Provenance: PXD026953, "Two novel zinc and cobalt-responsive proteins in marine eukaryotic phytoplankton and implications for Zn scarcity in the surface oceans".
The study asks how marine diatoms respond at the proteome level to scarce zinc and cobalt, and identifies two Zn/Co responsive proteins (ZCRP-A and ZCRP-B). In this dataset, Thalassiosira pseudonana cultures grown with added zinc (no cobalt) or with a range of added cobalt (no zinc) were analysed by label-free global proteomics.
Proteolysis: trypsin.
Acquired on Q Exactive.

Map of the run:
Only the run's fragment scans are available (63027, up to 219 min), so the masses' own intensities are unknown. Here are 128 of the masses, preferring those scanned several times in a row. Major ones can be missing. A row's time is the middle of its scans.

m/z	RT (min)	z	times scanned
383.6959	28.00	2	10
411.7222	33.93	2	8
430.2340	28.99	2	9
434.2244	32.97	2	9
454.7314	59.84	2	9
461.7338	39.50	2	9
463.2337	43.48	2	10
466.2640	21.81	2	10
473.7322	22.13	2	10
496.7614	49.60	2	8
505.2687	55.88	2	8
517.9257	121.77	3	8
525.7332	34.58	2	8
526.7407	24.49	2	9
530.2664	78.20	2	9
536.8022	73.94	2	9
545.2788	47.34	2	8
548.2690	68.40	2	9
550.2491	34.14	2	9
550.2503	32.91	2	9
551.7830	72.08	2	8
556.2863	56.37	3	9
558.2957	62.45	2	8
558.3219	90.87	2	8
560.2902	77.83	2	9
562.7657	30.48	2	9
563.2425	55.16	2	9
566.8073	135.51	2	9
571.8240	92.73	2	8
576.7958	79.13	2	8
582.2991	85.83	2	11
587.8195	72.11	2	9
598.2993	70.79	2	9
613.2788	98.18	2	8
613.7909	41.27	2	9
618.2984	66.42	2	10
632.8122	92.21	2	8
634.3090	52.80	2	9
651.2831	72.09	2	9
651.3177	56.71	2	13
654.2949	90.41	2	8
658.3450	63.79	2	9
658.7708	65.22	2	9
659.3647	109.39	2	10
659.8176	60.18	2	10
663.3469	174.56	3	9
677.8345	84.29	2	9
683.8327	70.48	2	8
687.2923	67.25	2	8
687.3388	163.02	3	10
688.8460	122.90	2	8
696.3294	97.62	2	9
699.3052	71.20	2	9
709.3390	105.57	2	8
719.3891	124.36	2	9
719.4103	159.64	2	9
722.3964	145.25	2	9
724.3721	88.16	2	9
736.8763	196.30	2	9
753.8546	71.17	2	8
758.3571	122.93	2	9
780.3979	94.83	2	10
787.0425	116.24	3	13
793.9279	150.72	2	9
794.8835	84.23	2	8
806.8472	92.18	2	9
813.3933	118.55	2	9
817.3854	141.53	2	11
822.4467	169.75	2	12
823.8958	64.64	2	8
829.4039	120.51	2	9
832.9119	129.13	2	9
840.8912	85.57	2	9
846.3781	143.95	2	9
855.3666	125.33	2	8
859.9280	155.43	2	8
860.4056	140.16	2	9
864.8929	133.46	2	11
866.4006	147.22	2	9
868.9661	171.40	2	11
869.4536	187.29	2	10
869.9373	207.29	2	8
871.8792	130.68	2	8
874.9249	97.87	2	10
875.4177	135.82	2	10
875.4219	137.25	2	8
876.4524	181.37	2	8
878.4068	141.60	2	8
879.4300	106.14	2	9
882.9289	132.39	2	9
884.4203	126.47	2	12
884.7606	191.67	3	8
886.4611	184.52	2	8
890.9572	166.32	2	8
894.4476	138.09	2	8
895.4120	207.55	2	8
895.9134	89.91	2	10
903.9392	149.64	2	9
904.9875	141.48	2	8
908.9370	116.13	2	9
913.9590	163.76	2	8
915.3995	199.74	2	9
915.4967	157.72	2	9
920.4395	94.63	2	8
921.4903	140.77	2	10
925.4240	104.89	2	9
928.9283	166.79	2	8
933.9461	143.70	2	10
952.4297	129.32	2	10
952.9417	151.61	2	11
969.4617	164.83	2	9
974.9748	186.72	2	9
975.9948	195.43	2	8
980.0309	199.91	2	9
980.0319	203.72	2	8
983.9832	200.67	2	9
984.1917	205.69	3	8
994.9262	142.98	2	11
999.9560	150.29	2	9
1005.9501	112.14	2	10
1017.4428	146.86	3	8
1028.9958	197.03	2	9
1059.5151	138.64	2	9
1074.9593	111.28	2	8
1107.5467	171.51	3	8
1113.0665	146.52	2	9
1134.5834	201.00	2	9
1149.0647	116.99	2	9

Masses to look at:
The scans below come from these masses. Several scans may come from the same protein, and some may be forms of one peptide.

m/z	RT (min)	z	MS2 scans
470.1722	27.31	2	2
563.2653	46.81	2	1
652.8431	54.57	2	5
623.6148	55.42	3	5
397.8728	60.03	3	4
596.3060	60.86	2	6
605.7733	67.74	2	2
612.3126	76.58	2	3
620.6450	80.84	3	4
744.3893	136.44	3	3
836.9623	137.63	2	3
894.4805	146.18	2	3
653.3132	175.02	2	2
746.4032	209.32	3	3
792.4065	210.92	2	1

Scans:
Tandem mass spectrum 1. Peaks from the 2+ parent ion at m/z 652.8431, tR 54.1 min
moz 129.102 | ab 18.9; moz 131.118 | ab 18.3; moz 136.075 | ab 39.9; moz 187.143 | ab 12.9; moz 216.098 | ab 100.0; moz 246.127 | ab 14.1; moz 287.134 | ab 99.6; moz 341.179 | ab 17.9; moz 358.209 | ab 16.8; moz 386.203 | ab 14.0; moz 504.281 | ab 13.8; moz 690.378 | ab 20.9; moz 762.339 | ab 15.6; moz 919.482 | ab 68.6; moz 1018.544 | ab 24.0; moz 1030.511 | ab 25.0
Peaks accounted for: 504.281 (y5), 690.378 (y7 +SV), 919.482 (y9 +TQ), 1018.544 (y10 +V), 216.098 (b2 +TN), 287.134 (b3 +A), 386.203 (b4 +V), 129.102 (y1-H2O), 358.209 (a4)
Match: TNAVTQSVANTAK - 90%

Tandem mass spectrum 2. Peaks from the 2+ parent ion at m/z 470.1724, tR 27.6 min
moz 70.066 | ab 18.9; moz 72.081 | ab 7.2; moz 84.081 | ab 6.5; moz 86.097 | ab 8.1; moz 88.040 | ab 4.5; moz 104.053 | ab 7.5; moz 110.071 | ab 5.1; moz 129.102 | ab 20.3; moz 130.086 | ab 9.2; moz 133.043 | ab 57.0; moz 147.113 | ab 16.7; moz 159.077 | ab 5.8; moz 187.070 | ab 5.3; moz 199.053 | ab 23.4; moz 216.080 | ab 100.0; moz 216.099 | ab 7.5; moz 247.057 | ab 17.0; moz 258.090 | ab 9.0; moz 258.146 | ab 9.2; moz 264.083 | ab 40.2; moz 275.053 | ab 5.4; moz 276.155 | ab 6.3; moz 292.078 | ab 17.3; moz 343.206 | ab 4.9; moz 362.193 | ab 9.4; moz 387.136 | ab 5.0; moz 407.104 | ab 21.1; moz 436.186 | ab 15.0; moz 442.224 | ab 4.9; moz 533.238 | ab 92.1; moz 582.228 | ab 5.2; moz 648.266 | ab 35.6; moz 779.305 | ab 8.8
Peaks accounted for: 147.113 (y1 +K), 276.155 (y2 +E), 436.186 (y3 +C[Carbamidomethyl]), 533.238 (y4 +P), 648.266 (y5 +D), 779.305 (y6 +M), 292.078 (b2 +C[Carbamidomethyl]M), 407.104 (b3 +D), 129.102 (y1-H2O), 130.086 (y1-NH3), 258.146 (y2-H2O), 133.043 (a1), 264.083 (a2), 258.090 (PC[Carbamidomethyl] internal), 70.066 (immonium P), 84.081 (immonium K-NH3), 88.040 (immonium D), 104.053 (immonium M)
Match: C[Carbamidomethyl]MDPC[Carbamidomethyl]EK - 99%

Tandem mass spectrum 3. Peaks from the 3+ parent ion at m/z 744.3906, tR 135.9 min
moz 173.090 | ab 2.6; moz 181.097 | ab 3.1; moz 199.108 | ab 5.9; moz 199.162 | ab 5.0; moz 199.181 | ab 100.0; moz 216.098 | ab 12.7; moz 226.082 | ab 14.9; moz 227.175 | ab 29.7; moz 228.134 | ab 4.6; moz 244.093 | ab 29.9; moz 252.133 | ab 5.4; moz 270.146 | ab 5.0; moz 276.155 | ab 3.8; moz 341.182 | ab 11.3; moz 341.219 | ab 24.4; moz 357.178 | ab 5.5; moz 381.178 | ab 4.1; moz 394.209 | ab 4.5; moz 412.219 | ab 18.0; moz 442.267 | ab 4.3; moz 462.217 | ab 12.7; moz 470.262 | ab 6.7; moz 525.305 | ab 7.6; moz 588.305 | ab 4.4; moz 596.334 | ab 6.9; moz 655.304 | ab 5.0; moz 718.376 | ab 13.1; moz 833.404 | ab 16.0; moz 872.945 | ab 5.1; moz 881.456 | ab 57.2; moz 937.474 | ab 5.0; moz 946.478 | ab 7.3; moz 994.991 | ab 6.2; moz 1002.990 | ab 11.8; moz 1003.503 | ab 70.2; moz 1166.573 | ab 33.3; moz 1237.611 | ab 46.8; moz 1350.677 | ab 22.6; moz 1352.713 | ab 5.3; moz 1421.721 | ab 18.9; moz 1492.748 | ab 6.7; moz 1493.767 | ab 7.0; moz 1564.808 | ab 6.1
Peaks accounted for: 276.155 (y2 +EK), 462.217 (y4 +GE), 718.376 (y6 +QK), 833.404 (y7 +D), 946.478 (y8 +L), 1003.503 (y9 +G), 1166.573 (y10 +Y), 1237.611 (y11 +A), 1350.677 (y12 +I), 1421.721 (y13 +A), 1492.748 (y14 +A), 1002.990 (y19++), 227.175 (b2 +II), 341.219 (b3 +N), 470.262 (b4 +E), 881.456 (b9), 872.945 (y17-NH3++), 937.474 (y18-NH3++), 199.181 (a2), 442.267 (a4), 173.090 (TA internal), 181.097 (PT-H2O internal), 199.108 (PT internal), 216.098 (NE-CO internal), 226.082 (NE-H2O internal), 228.134 (IN internal), 244.093 (NE internal), 252.133 (PTA-H2O internal), 270.146 (PTA internal), 341.182 (PTAA internal), 357.178 (INE internal), 412.219 (PTAAA internal), 525.305 (PTAAAI internal)
Match: IINEPTAAAIAYGLDQKGEEK - 99%

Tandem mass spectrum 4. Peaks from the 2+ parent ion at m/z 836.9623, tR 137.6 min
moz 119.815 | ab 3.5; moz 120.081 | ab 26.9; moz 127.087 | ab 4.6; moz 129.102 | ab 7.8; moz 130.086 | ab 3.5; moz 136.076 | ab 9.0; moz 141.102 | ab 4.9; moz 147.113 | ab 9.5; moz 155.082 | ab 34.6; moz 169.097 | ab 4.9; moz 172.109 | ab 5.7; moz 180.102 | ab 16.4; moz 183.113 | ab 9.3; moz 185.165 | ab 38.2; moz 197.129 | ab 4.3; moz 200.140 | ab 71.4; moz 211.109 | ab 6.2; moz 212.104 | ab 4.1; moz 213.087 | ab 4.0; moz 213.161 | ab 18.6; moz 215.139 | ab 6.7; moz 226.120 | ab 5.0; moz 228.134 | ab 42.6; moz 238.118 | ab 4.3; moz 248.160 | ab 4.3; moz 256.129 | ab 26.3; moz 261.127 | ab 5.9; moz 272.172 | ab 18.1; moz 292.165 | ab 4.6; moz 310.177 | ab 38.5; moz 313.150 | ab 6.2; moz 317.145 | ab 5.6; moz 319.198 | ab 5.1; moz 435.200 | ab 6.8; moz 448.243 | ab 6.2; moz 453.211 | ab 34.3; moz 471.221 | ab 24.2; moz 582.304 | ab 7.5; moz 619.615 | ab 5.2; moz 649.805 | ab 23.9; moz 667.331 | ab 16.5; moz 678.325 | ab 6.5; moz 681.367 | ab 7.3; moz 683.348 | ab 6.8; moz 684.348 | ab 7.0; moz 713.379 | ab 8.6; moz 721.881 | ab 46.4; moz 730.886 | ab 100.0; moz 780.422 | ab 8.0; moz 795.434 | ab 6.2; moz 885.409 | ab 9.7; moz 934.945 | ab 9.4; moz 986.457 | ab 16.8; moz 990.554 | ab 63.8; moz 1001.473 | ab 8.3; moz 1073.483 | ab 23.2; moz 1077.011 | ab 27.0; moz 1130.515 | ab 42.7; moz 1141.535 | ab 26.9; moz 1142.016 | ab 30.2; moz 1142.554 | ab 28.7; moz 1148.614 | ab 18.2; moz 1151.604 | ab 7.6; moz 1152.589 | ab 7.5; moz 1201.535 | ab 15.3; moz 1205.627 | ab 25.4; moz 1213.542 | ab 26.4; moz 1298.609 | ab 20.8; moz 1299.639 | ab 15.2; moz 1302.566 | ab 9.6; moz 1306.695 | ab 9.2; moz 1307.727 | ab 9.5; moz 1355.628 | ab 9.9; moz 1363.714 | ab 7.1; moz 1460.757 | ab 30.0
Peaks accounted for: 147.113 (y1 +K), 310.177 (y2 +Y), 667.331 (y5 +EVE), 990.554 (y8 +PII), 1148.614 (y10 +GT), 1205.627 (y11 +G), 1306.695 (y12 +T), 1363.714 (y13 +G), 1460.757 (y14 +P), 730.886 (y14++), 213.161 (b2 +VI), 780.422 (b9), 129.102 (y1-H2O), 130.086 (y1-NH3), 292.165 (y2-H2O), 721.881 (y14-H2O++), 185.165 (a2), 238.118 (PGT-H2O internal), 256.129 (PGT internal), 313.150 (PGTG internal), 317.145 (TGGT internal), 471.221 (PGTGGT internal), 136.076 (immonium Y)
Match: VIPGTGGTPIIEVEYK - 99%

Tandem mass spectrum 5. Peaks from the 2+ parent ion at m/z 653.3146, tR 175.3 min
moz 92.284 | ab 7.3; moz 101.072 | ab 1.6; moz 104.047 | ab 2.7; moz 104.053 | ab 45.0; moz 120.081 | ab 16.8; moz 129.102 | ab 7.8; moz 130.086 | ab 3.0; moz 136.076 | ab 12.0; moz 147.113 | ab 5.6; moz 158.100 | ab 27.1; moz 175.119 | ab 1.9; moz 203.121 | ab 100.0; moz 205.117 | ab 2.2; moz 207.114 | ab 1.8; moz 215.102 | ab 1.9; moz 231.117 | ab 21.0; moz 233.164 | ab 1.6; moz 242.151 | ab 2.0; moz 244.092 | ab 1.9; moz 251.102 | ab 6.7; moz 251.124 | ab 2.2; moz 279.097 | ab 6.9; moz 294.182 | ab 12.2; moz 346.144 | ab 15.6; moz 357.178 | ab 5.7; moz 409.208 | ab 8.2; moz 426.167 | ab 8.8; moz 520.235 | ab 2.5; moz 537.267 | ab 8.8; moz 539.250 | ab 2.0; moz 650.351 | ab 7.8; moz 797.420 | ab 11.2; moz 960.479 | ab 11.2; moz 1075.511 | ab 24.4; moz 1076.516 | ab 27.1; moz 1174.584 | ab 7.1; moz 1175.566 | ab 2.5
Peaks accounted for: 147.113 (y1 +K), 294.182 (y2 +F), 409.208 (y3 +D), 537.267 (y4 +Q), 650.351 (y5 +L), 797.420 (y6 +F), 960.479 (y7 +Y), 1075.511 (y8 +D), 1174.584 (y9 +V), 231.117 (b2 +MV), 346.144 (b3 +D), 129.102 (y1-H2O), 130.086 (y1-NH3), 520.235 (y4-NH3), 203.121 (a2), 215.102 (VD internal), 242.151 (LQ internal), 244.092 (QD internal), 251.102 (DY-CO internal), 279.097 (DY internal), 357.178 (LQD internal), 426.167 (DYF internal), 539.250 (DYFL internal), 101.072 (immonium Q), 104.053 (immonium M), 120.081 (immonium F), 136.076 (immonium Y), 1076.516 (y8 isotope)
Match: MVDYFLQDFK - 99%

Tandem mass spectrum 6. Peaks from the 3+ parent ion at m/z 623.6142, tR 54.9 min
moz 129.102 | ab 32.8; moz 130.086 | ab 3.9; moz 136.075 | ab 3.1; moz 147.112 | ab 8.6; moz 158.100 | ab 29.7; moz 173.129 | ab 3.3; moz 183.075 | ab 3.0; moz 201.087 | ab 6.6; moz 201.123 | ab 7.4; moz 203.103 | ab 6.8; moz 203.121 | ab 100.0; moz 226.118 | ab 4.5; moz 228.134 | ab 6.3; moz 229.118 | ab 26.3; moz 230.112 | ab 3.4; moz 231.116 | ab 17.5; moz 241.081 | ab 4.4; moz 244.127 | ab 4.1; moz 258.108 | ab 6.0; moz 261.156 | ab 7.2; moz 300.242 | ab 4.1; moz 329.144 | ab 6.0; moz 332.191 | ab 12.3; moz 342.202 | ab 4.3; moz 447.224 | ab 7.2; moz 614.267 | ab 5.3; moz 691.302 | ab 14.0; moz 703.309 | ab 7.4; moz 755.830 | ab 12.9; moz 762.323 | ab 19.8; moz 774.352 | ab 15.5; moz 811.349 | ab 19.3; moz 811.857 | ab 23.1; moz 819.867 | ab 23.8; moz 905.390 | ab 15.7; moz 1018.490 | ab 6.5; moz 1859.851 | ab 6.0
Peaks accounted for: 147.112 (y1 +K), 261.156 (y2 +N), 332.191 (y3 +A), 447.224 (y4 +D), 691.302 (y6 +ED), 762.323 (y7 +A), 755.830 (y13++), 819.867 (y14++ +Q), 231.116 (b2 +MV), 129.102 (y1-H2O), 130.086 (y1-NH3), 244.127 (y2-NH3), 811.349 (y14-NH3++), 703.309 (b12-NH3++), 203.121 (a2), 183.075 (EA-H2O internal), 201.087 (EA internal), 228.134 (VQ internal), 230.112 (QE-CO internal), 258.108 (QE internal), 329.144 (QEA internal), 136.075 (immonium Y), 811.857 (y14-NH3++ isotope)
Match: MVQEAEQYKAEDDANK - 99%

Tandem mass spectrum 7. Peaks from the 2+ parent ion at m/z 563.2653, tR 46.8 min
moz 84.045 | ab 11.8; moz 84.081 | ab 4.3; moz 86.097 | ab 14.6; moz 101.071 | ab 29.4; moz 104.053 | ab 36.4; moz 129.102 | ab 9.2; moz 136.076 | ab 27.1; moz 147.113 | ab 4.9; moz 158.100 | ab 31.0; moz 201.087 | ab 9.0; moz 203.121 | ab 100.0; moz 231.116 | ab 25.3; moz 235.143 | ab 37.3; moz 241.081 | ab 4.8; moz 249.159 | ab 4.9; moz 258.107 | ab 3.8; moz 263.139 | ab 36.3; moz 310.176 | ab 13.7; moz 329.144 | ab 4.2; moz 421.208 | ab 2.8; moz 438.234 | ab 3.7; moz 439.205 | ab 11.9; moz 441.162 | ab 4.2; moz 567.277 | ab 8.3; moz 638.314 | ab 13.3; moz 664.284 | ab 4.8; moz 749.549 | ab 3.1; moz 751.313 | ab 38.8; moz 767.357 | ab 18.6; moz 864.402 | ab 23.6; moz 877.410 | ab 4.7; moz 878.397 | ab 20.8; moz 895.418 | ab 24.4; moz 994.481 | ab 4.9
Peaks accounted for: 147.113 (y1 +K), 310.176 (y2 +Y), 438.234 (y3 +Q), 567.277 (y4 +E), 638.314 (y5 +A), 767.357 (y6 +E), 895.418 (y7 +Q), 994.481 (y8 +V), 231.116 (b2 +MV), 129.102 (y1-H2O), 421.208 (y3-NH3), 877.410 (y7-H2O), 878.397 (y7-NH3), 439.205 (y7-H2O++), 203.121 (a2), 201.087 (EA internal), 258.107 (QE internal), 329.144 (QEA internal), 84.045 (immonium E-H2O), 84.081 (immonium K-NH3), 101.071 (immonium Q), 104.053 (immonium M), 136.076 (immonium Y)
Match: MVQEAEQYK - 99%

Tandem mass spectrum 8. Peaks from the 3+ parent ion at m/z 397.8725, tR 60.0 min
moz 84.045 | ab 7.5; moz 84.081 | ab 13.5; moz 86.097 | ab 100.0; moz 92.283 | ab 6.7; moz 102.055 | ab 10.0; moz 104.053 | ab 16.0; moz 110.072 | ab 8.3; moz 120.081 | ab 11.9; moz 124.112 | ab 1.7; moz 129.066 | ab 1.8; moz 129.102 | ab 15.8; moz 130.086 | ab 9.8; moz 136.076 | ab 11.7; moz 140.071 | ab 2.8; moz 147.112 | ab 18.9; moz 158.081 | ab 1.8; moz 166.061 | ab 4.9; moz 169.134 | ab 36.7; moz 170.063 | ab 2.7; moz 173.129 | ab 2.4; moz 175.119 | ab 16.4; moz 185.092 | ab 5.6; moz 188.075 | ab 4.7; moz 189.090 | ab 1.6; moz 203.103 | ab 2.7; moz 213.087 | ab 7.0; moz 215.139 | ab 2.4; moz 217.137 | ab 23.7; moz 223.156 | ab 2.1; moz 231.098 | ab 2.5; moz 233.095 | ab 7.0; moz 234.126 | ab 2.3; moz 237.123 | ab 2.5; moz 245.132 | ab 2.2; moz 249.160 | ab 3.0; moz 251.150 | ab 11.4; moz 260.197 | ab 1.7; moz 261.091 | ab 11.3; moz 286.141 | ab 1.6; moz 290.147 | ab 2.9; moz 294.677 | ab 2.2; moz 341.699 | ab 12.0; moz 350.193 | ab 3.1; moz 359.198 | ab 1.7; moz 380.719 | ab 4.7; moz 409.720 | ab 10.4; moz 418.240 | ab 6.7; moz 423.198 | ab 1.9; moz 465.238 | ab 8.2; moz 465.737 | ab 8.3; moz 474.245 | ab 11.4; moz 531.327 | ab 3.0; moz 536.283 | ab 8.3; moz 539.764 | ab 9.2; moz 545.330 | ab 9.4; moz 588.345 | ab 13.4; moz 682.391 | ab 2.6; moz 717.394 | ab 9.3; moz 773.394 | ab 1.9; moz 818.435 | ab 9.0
Peaks accounted for: 175.119 (y1 +R), 290.147 (y2 +D), 418.240 (y3 +K), 531.327 (y4 +L), 588.345 (y5 +G), 294.677 (y5++), 717.394 (y6 +E), 359.198 (y6++), 818.435 (y7 +T), 409.720 (y7++), 474.245 (y8++ +E), 539.764 (y9++ +M), 245.132 (b2 +LM), 350.193 (y6-H2O++), 465.238 (y8-H2O++), 465.737 (y8-NH3++), 217.137 (a2), 203.103 (ET-CO internal), 213.087 (ET-H2O internal), 231.098 (ET internal), 233.095 (ME-CO internal), 261.091 (ME internal), 84.045 (immonium E-H2O), 84.081 (immonium K-NH3), 86.097 (immonium L/I), 102.055 (immonium E), 104.053 (immonium M)
Match: LMETEGLKDR - 99%

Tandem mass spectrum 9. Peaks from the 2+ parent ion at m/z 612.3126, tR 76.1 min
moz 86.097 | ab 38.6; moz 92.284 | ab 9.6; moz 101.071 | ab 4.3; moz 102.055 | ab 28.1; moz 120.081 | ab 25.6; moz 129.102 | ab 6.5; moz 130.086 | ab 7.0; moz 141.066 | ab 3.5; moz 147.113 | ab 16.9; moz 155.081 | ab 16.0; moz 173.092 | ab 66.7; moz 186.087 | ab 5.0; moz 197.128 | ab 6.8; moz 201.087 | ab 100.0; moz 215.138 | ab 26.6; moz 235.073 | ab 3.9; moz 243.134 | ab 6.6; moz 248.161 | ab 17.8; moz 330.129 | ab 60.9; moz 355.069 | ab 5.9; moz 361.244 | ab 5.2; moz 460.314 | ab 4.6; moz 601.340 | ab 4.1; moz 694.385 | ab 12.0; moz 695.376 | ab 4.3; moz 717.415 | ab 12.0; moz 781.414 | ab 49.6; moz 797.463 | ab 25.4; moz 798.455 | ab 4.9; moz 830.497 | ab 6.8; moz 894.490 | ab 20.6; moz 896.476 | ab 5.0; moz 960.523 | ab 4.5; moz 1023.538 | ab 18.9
Peaks accounted for: 147.113 (y1 +K), 248.161 (y2 +T), 361.244 (y3 +L), 460.314 (y4 +V), 694.385 (y6 +SM[Oxidation]), 781.414 (y7 +S), 894.490 (y8 +I), 1023.538 (y9 +E), 201.087 (b2 +AE), 330.129 (b3 +E), 129.102 (y1-H2O), 130.086 (y1-NH3), 717.415 (y7-CH4SO), 830.497 (y8-CH4SO), 173.092 (a2), 197.128 (LT-H2O internal), 215.138 (LT internal), 235.073 (SM[Oxidation] internal), 243.134 (EI internal), 86.097 (immonium L/I), 102.055 (immonium E)
Match: AEEISSM[Oxidation]VLTK - 99%

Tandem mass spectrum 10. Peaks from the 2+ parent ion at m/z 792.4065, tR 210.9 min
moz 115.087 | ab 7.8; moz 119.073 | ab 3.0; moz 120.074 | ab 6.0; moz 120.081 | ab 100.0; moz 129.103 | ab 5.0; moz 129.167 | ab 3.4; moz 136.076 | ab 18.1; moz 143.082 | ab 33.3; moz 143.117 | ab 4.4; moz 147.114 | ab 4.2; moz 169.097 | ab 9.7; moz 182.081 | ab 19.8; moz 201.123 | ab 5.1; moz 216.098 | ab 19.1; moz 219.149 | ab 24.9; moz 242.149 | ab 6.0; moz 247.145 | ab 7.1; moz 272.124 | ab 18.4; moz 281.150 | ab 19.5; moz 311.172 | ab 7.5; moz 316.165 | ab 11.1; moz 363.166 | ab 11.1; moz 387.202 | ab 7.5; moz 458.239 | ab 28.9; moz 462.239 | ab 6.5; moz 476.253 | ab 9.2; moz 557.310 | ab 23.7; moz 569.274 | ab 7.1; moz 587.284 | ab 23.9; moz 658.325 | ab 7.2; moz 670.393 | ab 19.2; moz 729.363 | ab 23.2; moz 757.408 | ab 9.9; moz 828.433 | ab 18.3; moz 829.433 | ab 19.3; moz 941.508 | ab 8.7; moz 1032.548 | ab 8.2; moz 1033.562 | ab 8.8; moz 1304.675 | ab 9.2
Peaks accounted for: 182.081 (y1 +Y), 281.150 (y2 +V), 143.082 (b2 +AA), 272.124 (b3 +E), 587.284 (b6 +PAF), 658.325 (b7 +A), 729.363 (b8 +A), 828.433 (b9 +V), 941.508 (b10 +L), 569.274 (b6-H2O), 115.087 (a2), 169.097 (PA internal), 201.123 (LS internal), 216.098 (SQ internal), 219.149 (FV-CO internal), 242.149 (AAV internal), 247.145 (FV internal), 316.165 (PAF internal), 363.166 (SQF internal), 387.202 (PAFA internal), 458.239 (PAFAA internal), 476.253 (LSQF internal), 557.310 (PAFAAV internal), 120.081 (immonium F), 136.076 (immonium Y), 829.433 (b9 isotope)
Match: AAEPAFAAVLSQFVY - 99%

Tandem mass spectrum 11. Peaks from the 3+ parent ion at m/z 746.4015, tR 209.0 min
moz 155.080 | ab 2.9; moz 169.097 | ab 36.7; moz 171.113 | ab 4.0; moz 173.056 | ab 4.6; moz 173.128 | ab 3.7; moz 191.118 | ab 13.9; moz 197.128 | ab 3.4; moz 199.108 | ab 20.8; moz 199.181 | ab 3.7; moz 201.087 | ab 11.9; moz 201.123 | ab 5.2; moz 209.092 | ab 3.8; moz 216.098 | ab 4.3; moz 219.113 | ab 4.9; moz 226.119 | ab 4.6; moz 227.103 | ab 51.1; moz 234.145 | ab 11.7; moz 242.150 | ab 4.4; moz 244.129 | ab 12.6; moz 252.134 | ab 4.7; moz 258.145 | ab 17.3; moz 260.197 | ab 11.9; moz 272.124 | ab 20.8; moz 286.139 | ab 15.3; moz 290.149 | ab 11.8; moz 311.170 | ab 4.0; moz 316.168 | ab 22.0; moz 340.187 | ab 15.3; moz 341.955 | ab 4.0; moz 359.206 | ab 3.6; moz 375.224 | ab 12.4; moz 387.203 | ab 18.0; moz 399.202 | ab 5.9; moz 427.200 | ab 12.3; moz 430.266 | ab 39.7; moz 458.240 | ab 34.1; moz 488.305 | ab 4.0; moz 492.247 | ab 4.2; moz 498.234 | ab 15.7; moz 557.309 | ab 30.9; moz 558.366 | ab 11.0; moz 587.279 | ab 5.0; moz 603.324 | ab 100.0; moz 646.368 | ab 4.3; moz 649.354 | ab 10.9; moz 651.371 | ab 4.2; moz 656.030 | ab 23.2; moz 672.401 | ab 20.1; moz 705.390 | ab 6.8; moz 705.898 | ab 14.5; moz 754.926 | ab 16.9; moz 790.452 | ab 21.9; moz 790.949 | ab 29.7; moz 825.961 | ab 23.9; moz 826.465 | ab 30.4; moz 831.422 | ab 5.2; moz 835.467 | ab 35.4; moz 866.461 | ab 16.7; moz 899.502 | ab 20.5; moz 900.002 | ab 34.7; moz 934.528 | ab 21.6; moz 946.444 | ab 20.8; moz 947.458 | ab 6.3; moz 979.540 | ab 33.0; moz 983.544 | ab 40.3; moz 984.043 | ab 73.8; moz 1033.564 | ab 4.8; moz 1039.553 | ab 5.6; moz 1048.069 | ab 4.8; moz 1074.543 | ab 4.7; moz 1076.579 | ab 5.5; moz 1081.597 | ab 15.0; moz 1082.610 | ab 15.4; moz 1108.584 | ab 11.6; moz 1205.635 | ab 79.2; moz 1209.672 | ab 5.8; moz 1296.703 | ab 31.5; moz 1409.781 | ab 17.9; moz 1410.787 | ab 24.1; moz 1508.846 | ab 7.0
Relative to scan 10, this peptide measures about 653.38 Da heavier. Recurring here: that scan's b3 and b6. Moved by the same mass: scan 10's y1 to 835.467 (y7 here), y2 to 934.528 (y8 here).
Peaks accounted for: 234.145 (y2 +SK), 430.266 (y4 +PV), 558.366 (y5 +K), 672.401 (y6 +N), 835.467 (y7 +Y), 934.528 (y8 +V), 1081.597 (y9 +F), 1209.672 (y10 +Q), 1296.703 (y11 +S), 1409.781 (y12 +L), 705.390 (y12++), 1508.846 (y13 +V), 754.926 (y13++), 790.452 (y14++ +A), 825.961 (y15++ +A), 899.502 (y16++ +F), 983.544 (y18++ +PA), 656.030 (y18+++), 1048.069 (y19++ +E), 272.124 (b3 +AAE), 587.279 (b6 +PAF), 1039.553 (y19-NH3++), 244.129 (a3), 242.150 (AAV internal), 290.149 (AFA internal), 316.168 (PAF internal), 387.203 (PAFA internal), 458.240 (PAFAA internal), 557.309 (PAFAAV internal), 790.949 (y14++ isotope), 826.465 (y15++ isotope), 900.002 (y16++ isotope), 984.043 (y18++ isotope), 1082.610 (y9 isotope), 1410.787 (y12 isotope)
Match: AAEPAFAAVLSQFVYNKPVSK - 99%
Likely also present: DGIPEISQYLDKL (2+, m/z 745.89): 173.056 (b2), 260.197 (y2), 286.139 (b3), 375.224 (y3), 488.305 (y4), 651.371 (y5), 866.461 (y7), 979.540 (y8), 1108.584 (y9), 1205.635 (y10)

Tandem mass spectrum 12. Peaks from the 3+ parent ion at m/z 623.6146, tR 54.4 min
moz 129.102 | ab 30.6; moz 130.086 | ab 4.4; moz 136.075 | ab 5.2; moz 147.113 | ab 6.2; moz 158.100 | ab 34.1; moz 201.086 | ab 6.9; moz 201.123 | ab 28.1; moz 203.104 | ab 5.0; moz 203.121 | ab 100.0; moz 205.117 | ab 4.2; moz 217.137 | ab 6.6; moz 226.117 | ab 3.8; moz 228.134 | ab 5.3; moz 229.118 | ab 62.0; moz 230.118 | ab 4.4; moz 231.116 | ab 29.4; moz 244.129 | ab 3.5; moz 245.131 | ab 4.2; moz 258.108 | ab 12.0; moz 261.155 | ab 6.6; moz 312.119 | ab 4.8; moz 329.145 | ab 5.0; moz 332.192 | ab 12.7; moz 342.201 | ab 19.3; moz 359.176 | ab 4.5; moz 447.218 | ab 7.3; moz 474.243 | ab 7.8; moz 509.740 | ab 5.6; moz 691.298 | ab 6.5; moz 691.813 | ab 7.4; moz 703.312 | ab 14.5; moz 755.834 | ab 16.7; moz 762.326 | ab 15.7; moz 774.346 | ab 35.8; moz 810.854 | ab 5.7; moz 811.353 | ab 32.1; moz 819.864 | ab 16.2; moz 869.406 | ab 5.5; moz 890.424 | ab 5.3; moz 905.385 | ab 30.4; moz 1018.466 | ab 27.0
Same precursor as scan 6. Shared peaks include that scan's y1, y2, y3, y4, y6, y7, y13++ and y14++.
Peaks accounted for: 147.113 (y1 +K), 261.155 (y2 +N), 332.192 (y3 +A), 447.218 (y4 +D), 691.298 (y6 +ED), 762.326 (y7 +A), 890.424 (y8 +K), 755.834 (y13++), 819.864 (y14++ +Q), 869.406 (y15++ +V), 231.116 (b2 +MV), 359.176 (b3 +Q), 129.102 (y1-H2O), 130.086 (y1-NH3), 244.129 (y2-NH3), 810.854 (y14-H2O++), 811.353 (y14-NH3++), 203.121 (a2), 201.086 (EA internal), 228.134 (VQ internal), 258.108 (QE internal), 329.145 (QEA internal), 136.075 (immonium Y)
Match: MVQEAEQYKAEDDANK - 99%

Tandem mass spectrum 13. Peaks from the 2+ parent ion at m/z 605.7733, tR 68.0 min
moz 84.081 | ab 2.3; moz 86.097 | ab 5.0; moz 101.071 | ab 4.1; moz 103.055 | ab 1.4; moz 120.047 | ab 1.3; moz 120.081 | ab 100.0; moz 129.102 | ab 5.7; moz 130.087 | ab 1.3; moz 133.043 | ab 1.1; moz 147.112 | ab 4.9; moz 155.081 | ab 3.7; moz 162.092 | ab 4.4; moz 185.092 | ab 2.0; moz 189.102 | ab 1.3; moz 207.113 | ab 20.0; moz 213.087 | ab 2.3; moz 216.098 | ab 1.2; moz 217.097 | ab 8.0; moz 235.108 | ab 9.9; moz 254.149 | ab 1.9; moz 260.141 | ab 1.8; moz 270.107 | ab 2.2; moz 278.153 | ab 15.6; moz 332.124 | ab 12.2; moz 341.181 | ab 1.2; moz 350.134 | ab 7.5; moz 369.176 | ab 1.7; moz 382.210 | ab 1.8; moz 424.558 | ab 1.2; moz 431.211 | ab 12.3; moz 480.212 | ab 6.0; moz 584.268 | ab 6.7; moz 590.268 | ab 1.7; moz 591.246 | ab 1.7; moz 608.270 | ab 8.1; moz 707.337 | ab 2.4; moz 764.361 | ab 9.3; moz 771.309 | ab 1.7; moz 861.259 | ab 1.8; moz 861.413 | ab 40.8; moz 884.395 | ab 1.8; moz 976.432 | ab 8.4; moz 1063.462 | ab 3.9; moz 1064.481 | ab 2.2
Peaks accounted for: 147.112 (y1 +K), 278.153 (y2 +M), 480.212 (y4 +SD), 608.270 (y5 +Q), 707.337 (y6 +V), 764.361 (y7 +G), 861.413 (y8 +P), 431.211 (y8++), 976.432 (y9 +D), 1063.462 (y10 +S), 235.108 (b2 +FS), 350.134 (b3 +D), 129.102 (y1-H2O), 130.087 (y1-NH3), 260.141 (y2-H2O), 591.246 (y5-NH3), 217.097 (b2-H2O), 332.124 (b3-H2O), 207.113 (a2), 155.081 (PG internal), 185.092 (DP-CO internal), 213.087 (DP internal), 216.098 (QS internal), 254.149 (PGV internal), 270.107 (DPG internal), 369.176 (DPGV internal), 382.210 (PGVQ internal), 584.268 (PGVQSD internal), 84.081 (immonium K-NH3), 101.071 (immonium Q), 120.081 (immonium F)
Match: FSDPGVQSDMK - 99%

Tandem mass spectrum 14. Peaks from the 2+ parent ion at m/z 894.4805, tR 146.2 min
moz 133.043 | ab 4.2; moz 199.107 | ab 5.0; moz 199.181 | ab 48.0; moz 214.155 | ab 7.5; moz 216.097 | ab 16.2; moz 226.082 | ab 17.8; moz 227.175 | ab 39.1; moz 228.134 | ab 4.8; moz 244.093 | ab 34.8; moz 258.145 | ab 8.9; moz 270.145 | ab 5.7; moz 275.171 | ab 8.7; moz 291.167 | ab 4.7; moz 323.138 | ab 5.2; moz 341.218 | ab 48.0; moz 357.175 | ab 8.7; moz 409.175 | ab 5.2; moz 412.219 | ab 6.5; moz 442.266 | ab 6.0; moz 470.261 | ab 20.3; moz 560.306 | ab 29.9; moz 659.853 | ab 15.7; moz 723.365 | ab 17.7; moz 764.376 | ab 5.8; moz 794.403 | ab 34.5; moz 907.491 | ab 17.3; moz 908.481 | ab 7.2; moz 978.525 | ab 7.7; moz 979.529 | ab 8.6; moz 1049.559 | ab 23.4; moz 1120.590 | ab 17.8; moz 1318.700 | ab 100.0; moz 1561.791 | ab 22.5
Against scan 3, the neutral mass is about 443.20 Da lighter. Shared peaks include that scan's b2, b3 and b4. Moved by the same mass: scan 3's y6 to 275.171 (y2 here), y9 to 560.306 (y5 here), y10 to 723.365 (y6 here), y11 to 794.403 (y7 here), y12 to 907.491 (y8 here).
Peaks accounted for: 275.171 (y2 +QK), 560.306 (y5 +GLD), 723.365 (y6 +Y), 794.403 (y7 +A), 907.491 (y8 +I), 978.525 (y9 +A), 1049.559 (y10 +A), 1120.590 (y11 +A), 1318.700 (y13 +PT), 659.853 (y13++), 1561.791 (y15 +NE), 227.175 (b2 +II), 341.218 (b3 +N), 470.261 (b4 +E), 258.145 (y2-NH3), 199.181 (a2), 442.266 (a4), 199.107 (PT internal), 216.097 (NE-CO internal), 226.082 (NE-H2O internal), 228.134 (IN internal), 244.093 (NE internal), 270.145 (PTA internal), 357.175 (INE internal), 412.219 (PTAAA internal), 979.529 (y9 isotope)
Match: IINEPTAAAIAYGLDQK - 99%

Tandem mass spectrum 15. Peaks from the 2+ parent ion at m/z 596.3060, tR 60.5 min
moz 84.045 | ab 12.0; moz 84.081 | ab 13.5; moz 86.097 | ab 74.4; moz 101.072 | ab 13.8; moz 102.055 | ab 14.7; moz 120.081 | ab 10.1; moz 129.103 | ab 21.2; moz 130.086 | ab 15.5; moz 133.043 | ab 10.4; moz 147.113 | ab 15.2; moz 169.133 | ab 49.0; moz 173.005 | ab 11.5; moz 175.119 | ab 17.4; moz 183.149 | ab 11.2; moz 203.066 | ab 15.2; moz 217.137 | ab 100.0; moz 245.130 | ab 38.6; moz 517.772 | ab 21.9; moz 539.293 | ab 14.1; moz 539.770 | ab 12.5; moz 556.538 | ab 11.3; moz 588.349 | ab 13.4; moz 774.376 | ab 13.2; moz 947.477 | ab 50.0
The same neutral mass as scan 8, at another charge and at about the same time. Shared peaks include scan 8's b2, y1, y5 and y9++.
Peaks accounted for: 175.119 (y1 +R), 588.349 (y5), 947.477 (y8 +ETE), 539.770 (y9++ +M), 245.130 (b2 +LM), 774.376 (b7), 217.137 (a2), 84.045 (immonium E-H2O), 84.081 (immonium K-NH3), 86.097 (immonium L/I), 102.055 (immonium E)
Match: LMETEGLKDR - 98%

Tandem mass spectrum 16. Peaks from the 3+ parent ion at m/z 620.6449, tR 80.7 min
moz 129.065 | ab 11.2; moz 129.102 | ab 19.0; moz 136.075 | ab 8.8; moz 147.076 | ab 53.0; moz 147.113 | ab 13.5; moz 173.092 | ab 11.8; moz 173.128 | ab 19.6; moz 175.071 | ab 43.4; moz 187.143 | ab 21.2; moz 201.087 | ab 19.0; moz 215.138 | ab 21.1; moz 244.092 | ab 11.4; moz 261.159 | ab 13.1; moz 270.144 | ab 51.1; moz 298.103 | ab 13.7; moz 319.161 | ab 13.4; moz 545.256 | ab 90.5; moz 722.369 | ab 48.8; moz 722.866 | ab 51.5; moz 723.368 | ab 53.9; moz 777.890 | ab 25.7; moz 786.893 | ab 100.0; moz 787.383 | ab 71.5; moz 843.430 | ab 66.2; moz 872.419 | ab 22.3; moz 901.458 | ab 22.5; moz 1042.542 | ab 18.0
Peaks accounted for: 147.113 (y1 +K), 319.161 (y3 +GD), 545.256 (y5 +PE), 901.458 (y8 +DKI), 722.369 (y13++), 786.893 (y14++ +E), 843.430 (y15++ +I), 175.071 (b2 +SS), 129.102 (y1-H2O), 777.890 (y14-H2O++), 270.144 (b3-H2O), 147.076 (a2), 722.866 (y13++ isotope), 723.368 (y13++ 2nd isotope)
Match: SSIEGEEVKDKIPEGDK - 90%

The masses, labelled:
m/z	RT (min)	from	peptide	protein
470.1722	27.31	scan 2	C[Carbamidomethyl]MDPC[Carbamidomethyl]EK	hsp70
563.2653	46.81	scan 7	MVQEAEQYK	hsp70
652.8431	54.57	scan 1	TNAVTQSVANTAK	Sugar phosphate transporter domain-containing protein (B8LE40)
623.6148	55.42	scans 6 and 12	MVQEAEQYKAEDDANK	hsp70
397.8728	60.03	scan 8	LMETEGLKDR	Sugar phosphate transporter domain-containing protein (B8LE40)
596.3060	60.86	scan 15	LMETEGLKDR	Sugar phosphate transporter domain-containing protein (B8LE40)
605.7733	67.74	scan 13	FSDPGVQSDMK	hsp70
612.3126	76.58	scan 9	AEEISSM[Oxidation]VLTK	hsp70
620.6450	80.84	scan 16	SSIEGEEVKDKIPEGDK	hsp70
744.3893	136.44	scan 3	IINEPTAAAIAYGLDQKGEEK	hsp70
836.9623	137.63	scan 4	VIPGTGGTPIIEVEYK	hsp70
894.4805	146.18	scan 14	IINEPTAAAIAYGLDQK	hsp70
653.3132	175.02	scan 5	MVDYFLQDFK	hsp70
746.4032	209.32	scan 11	AAEPAFAAVLSQFVYNKPVSK	Sugar phosphate transporter domain-containing protein (B8LE40)
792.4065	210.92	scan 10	AAEPAFAAVLSQFVY	Sugar phosphate transporter domain-containing protein (B8LE40)

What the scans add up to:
- Scans 1, 8, 10, 11 and 15: 4 peptides of Sugar phosphate transporter domain-containing protein (THAPSDRAFT_bd1154, B8LE40, Thalassiosira pseudonana). These scans cover residues 134-154, 202-211 and 280-292 of its 339 residues.
- Scans 2, 3, 4, 5, 6, 7, 9, 12, 13, 14 and 16: 10 peptides of Heat shock protein 70 (hsp70, B8C635, Thalassiosira pseudonana). These scans cover residues 80-90, 96-111, 119-129, 175-195, 239-248, 315-321, 521-536 and 554-570 of its 653 residues.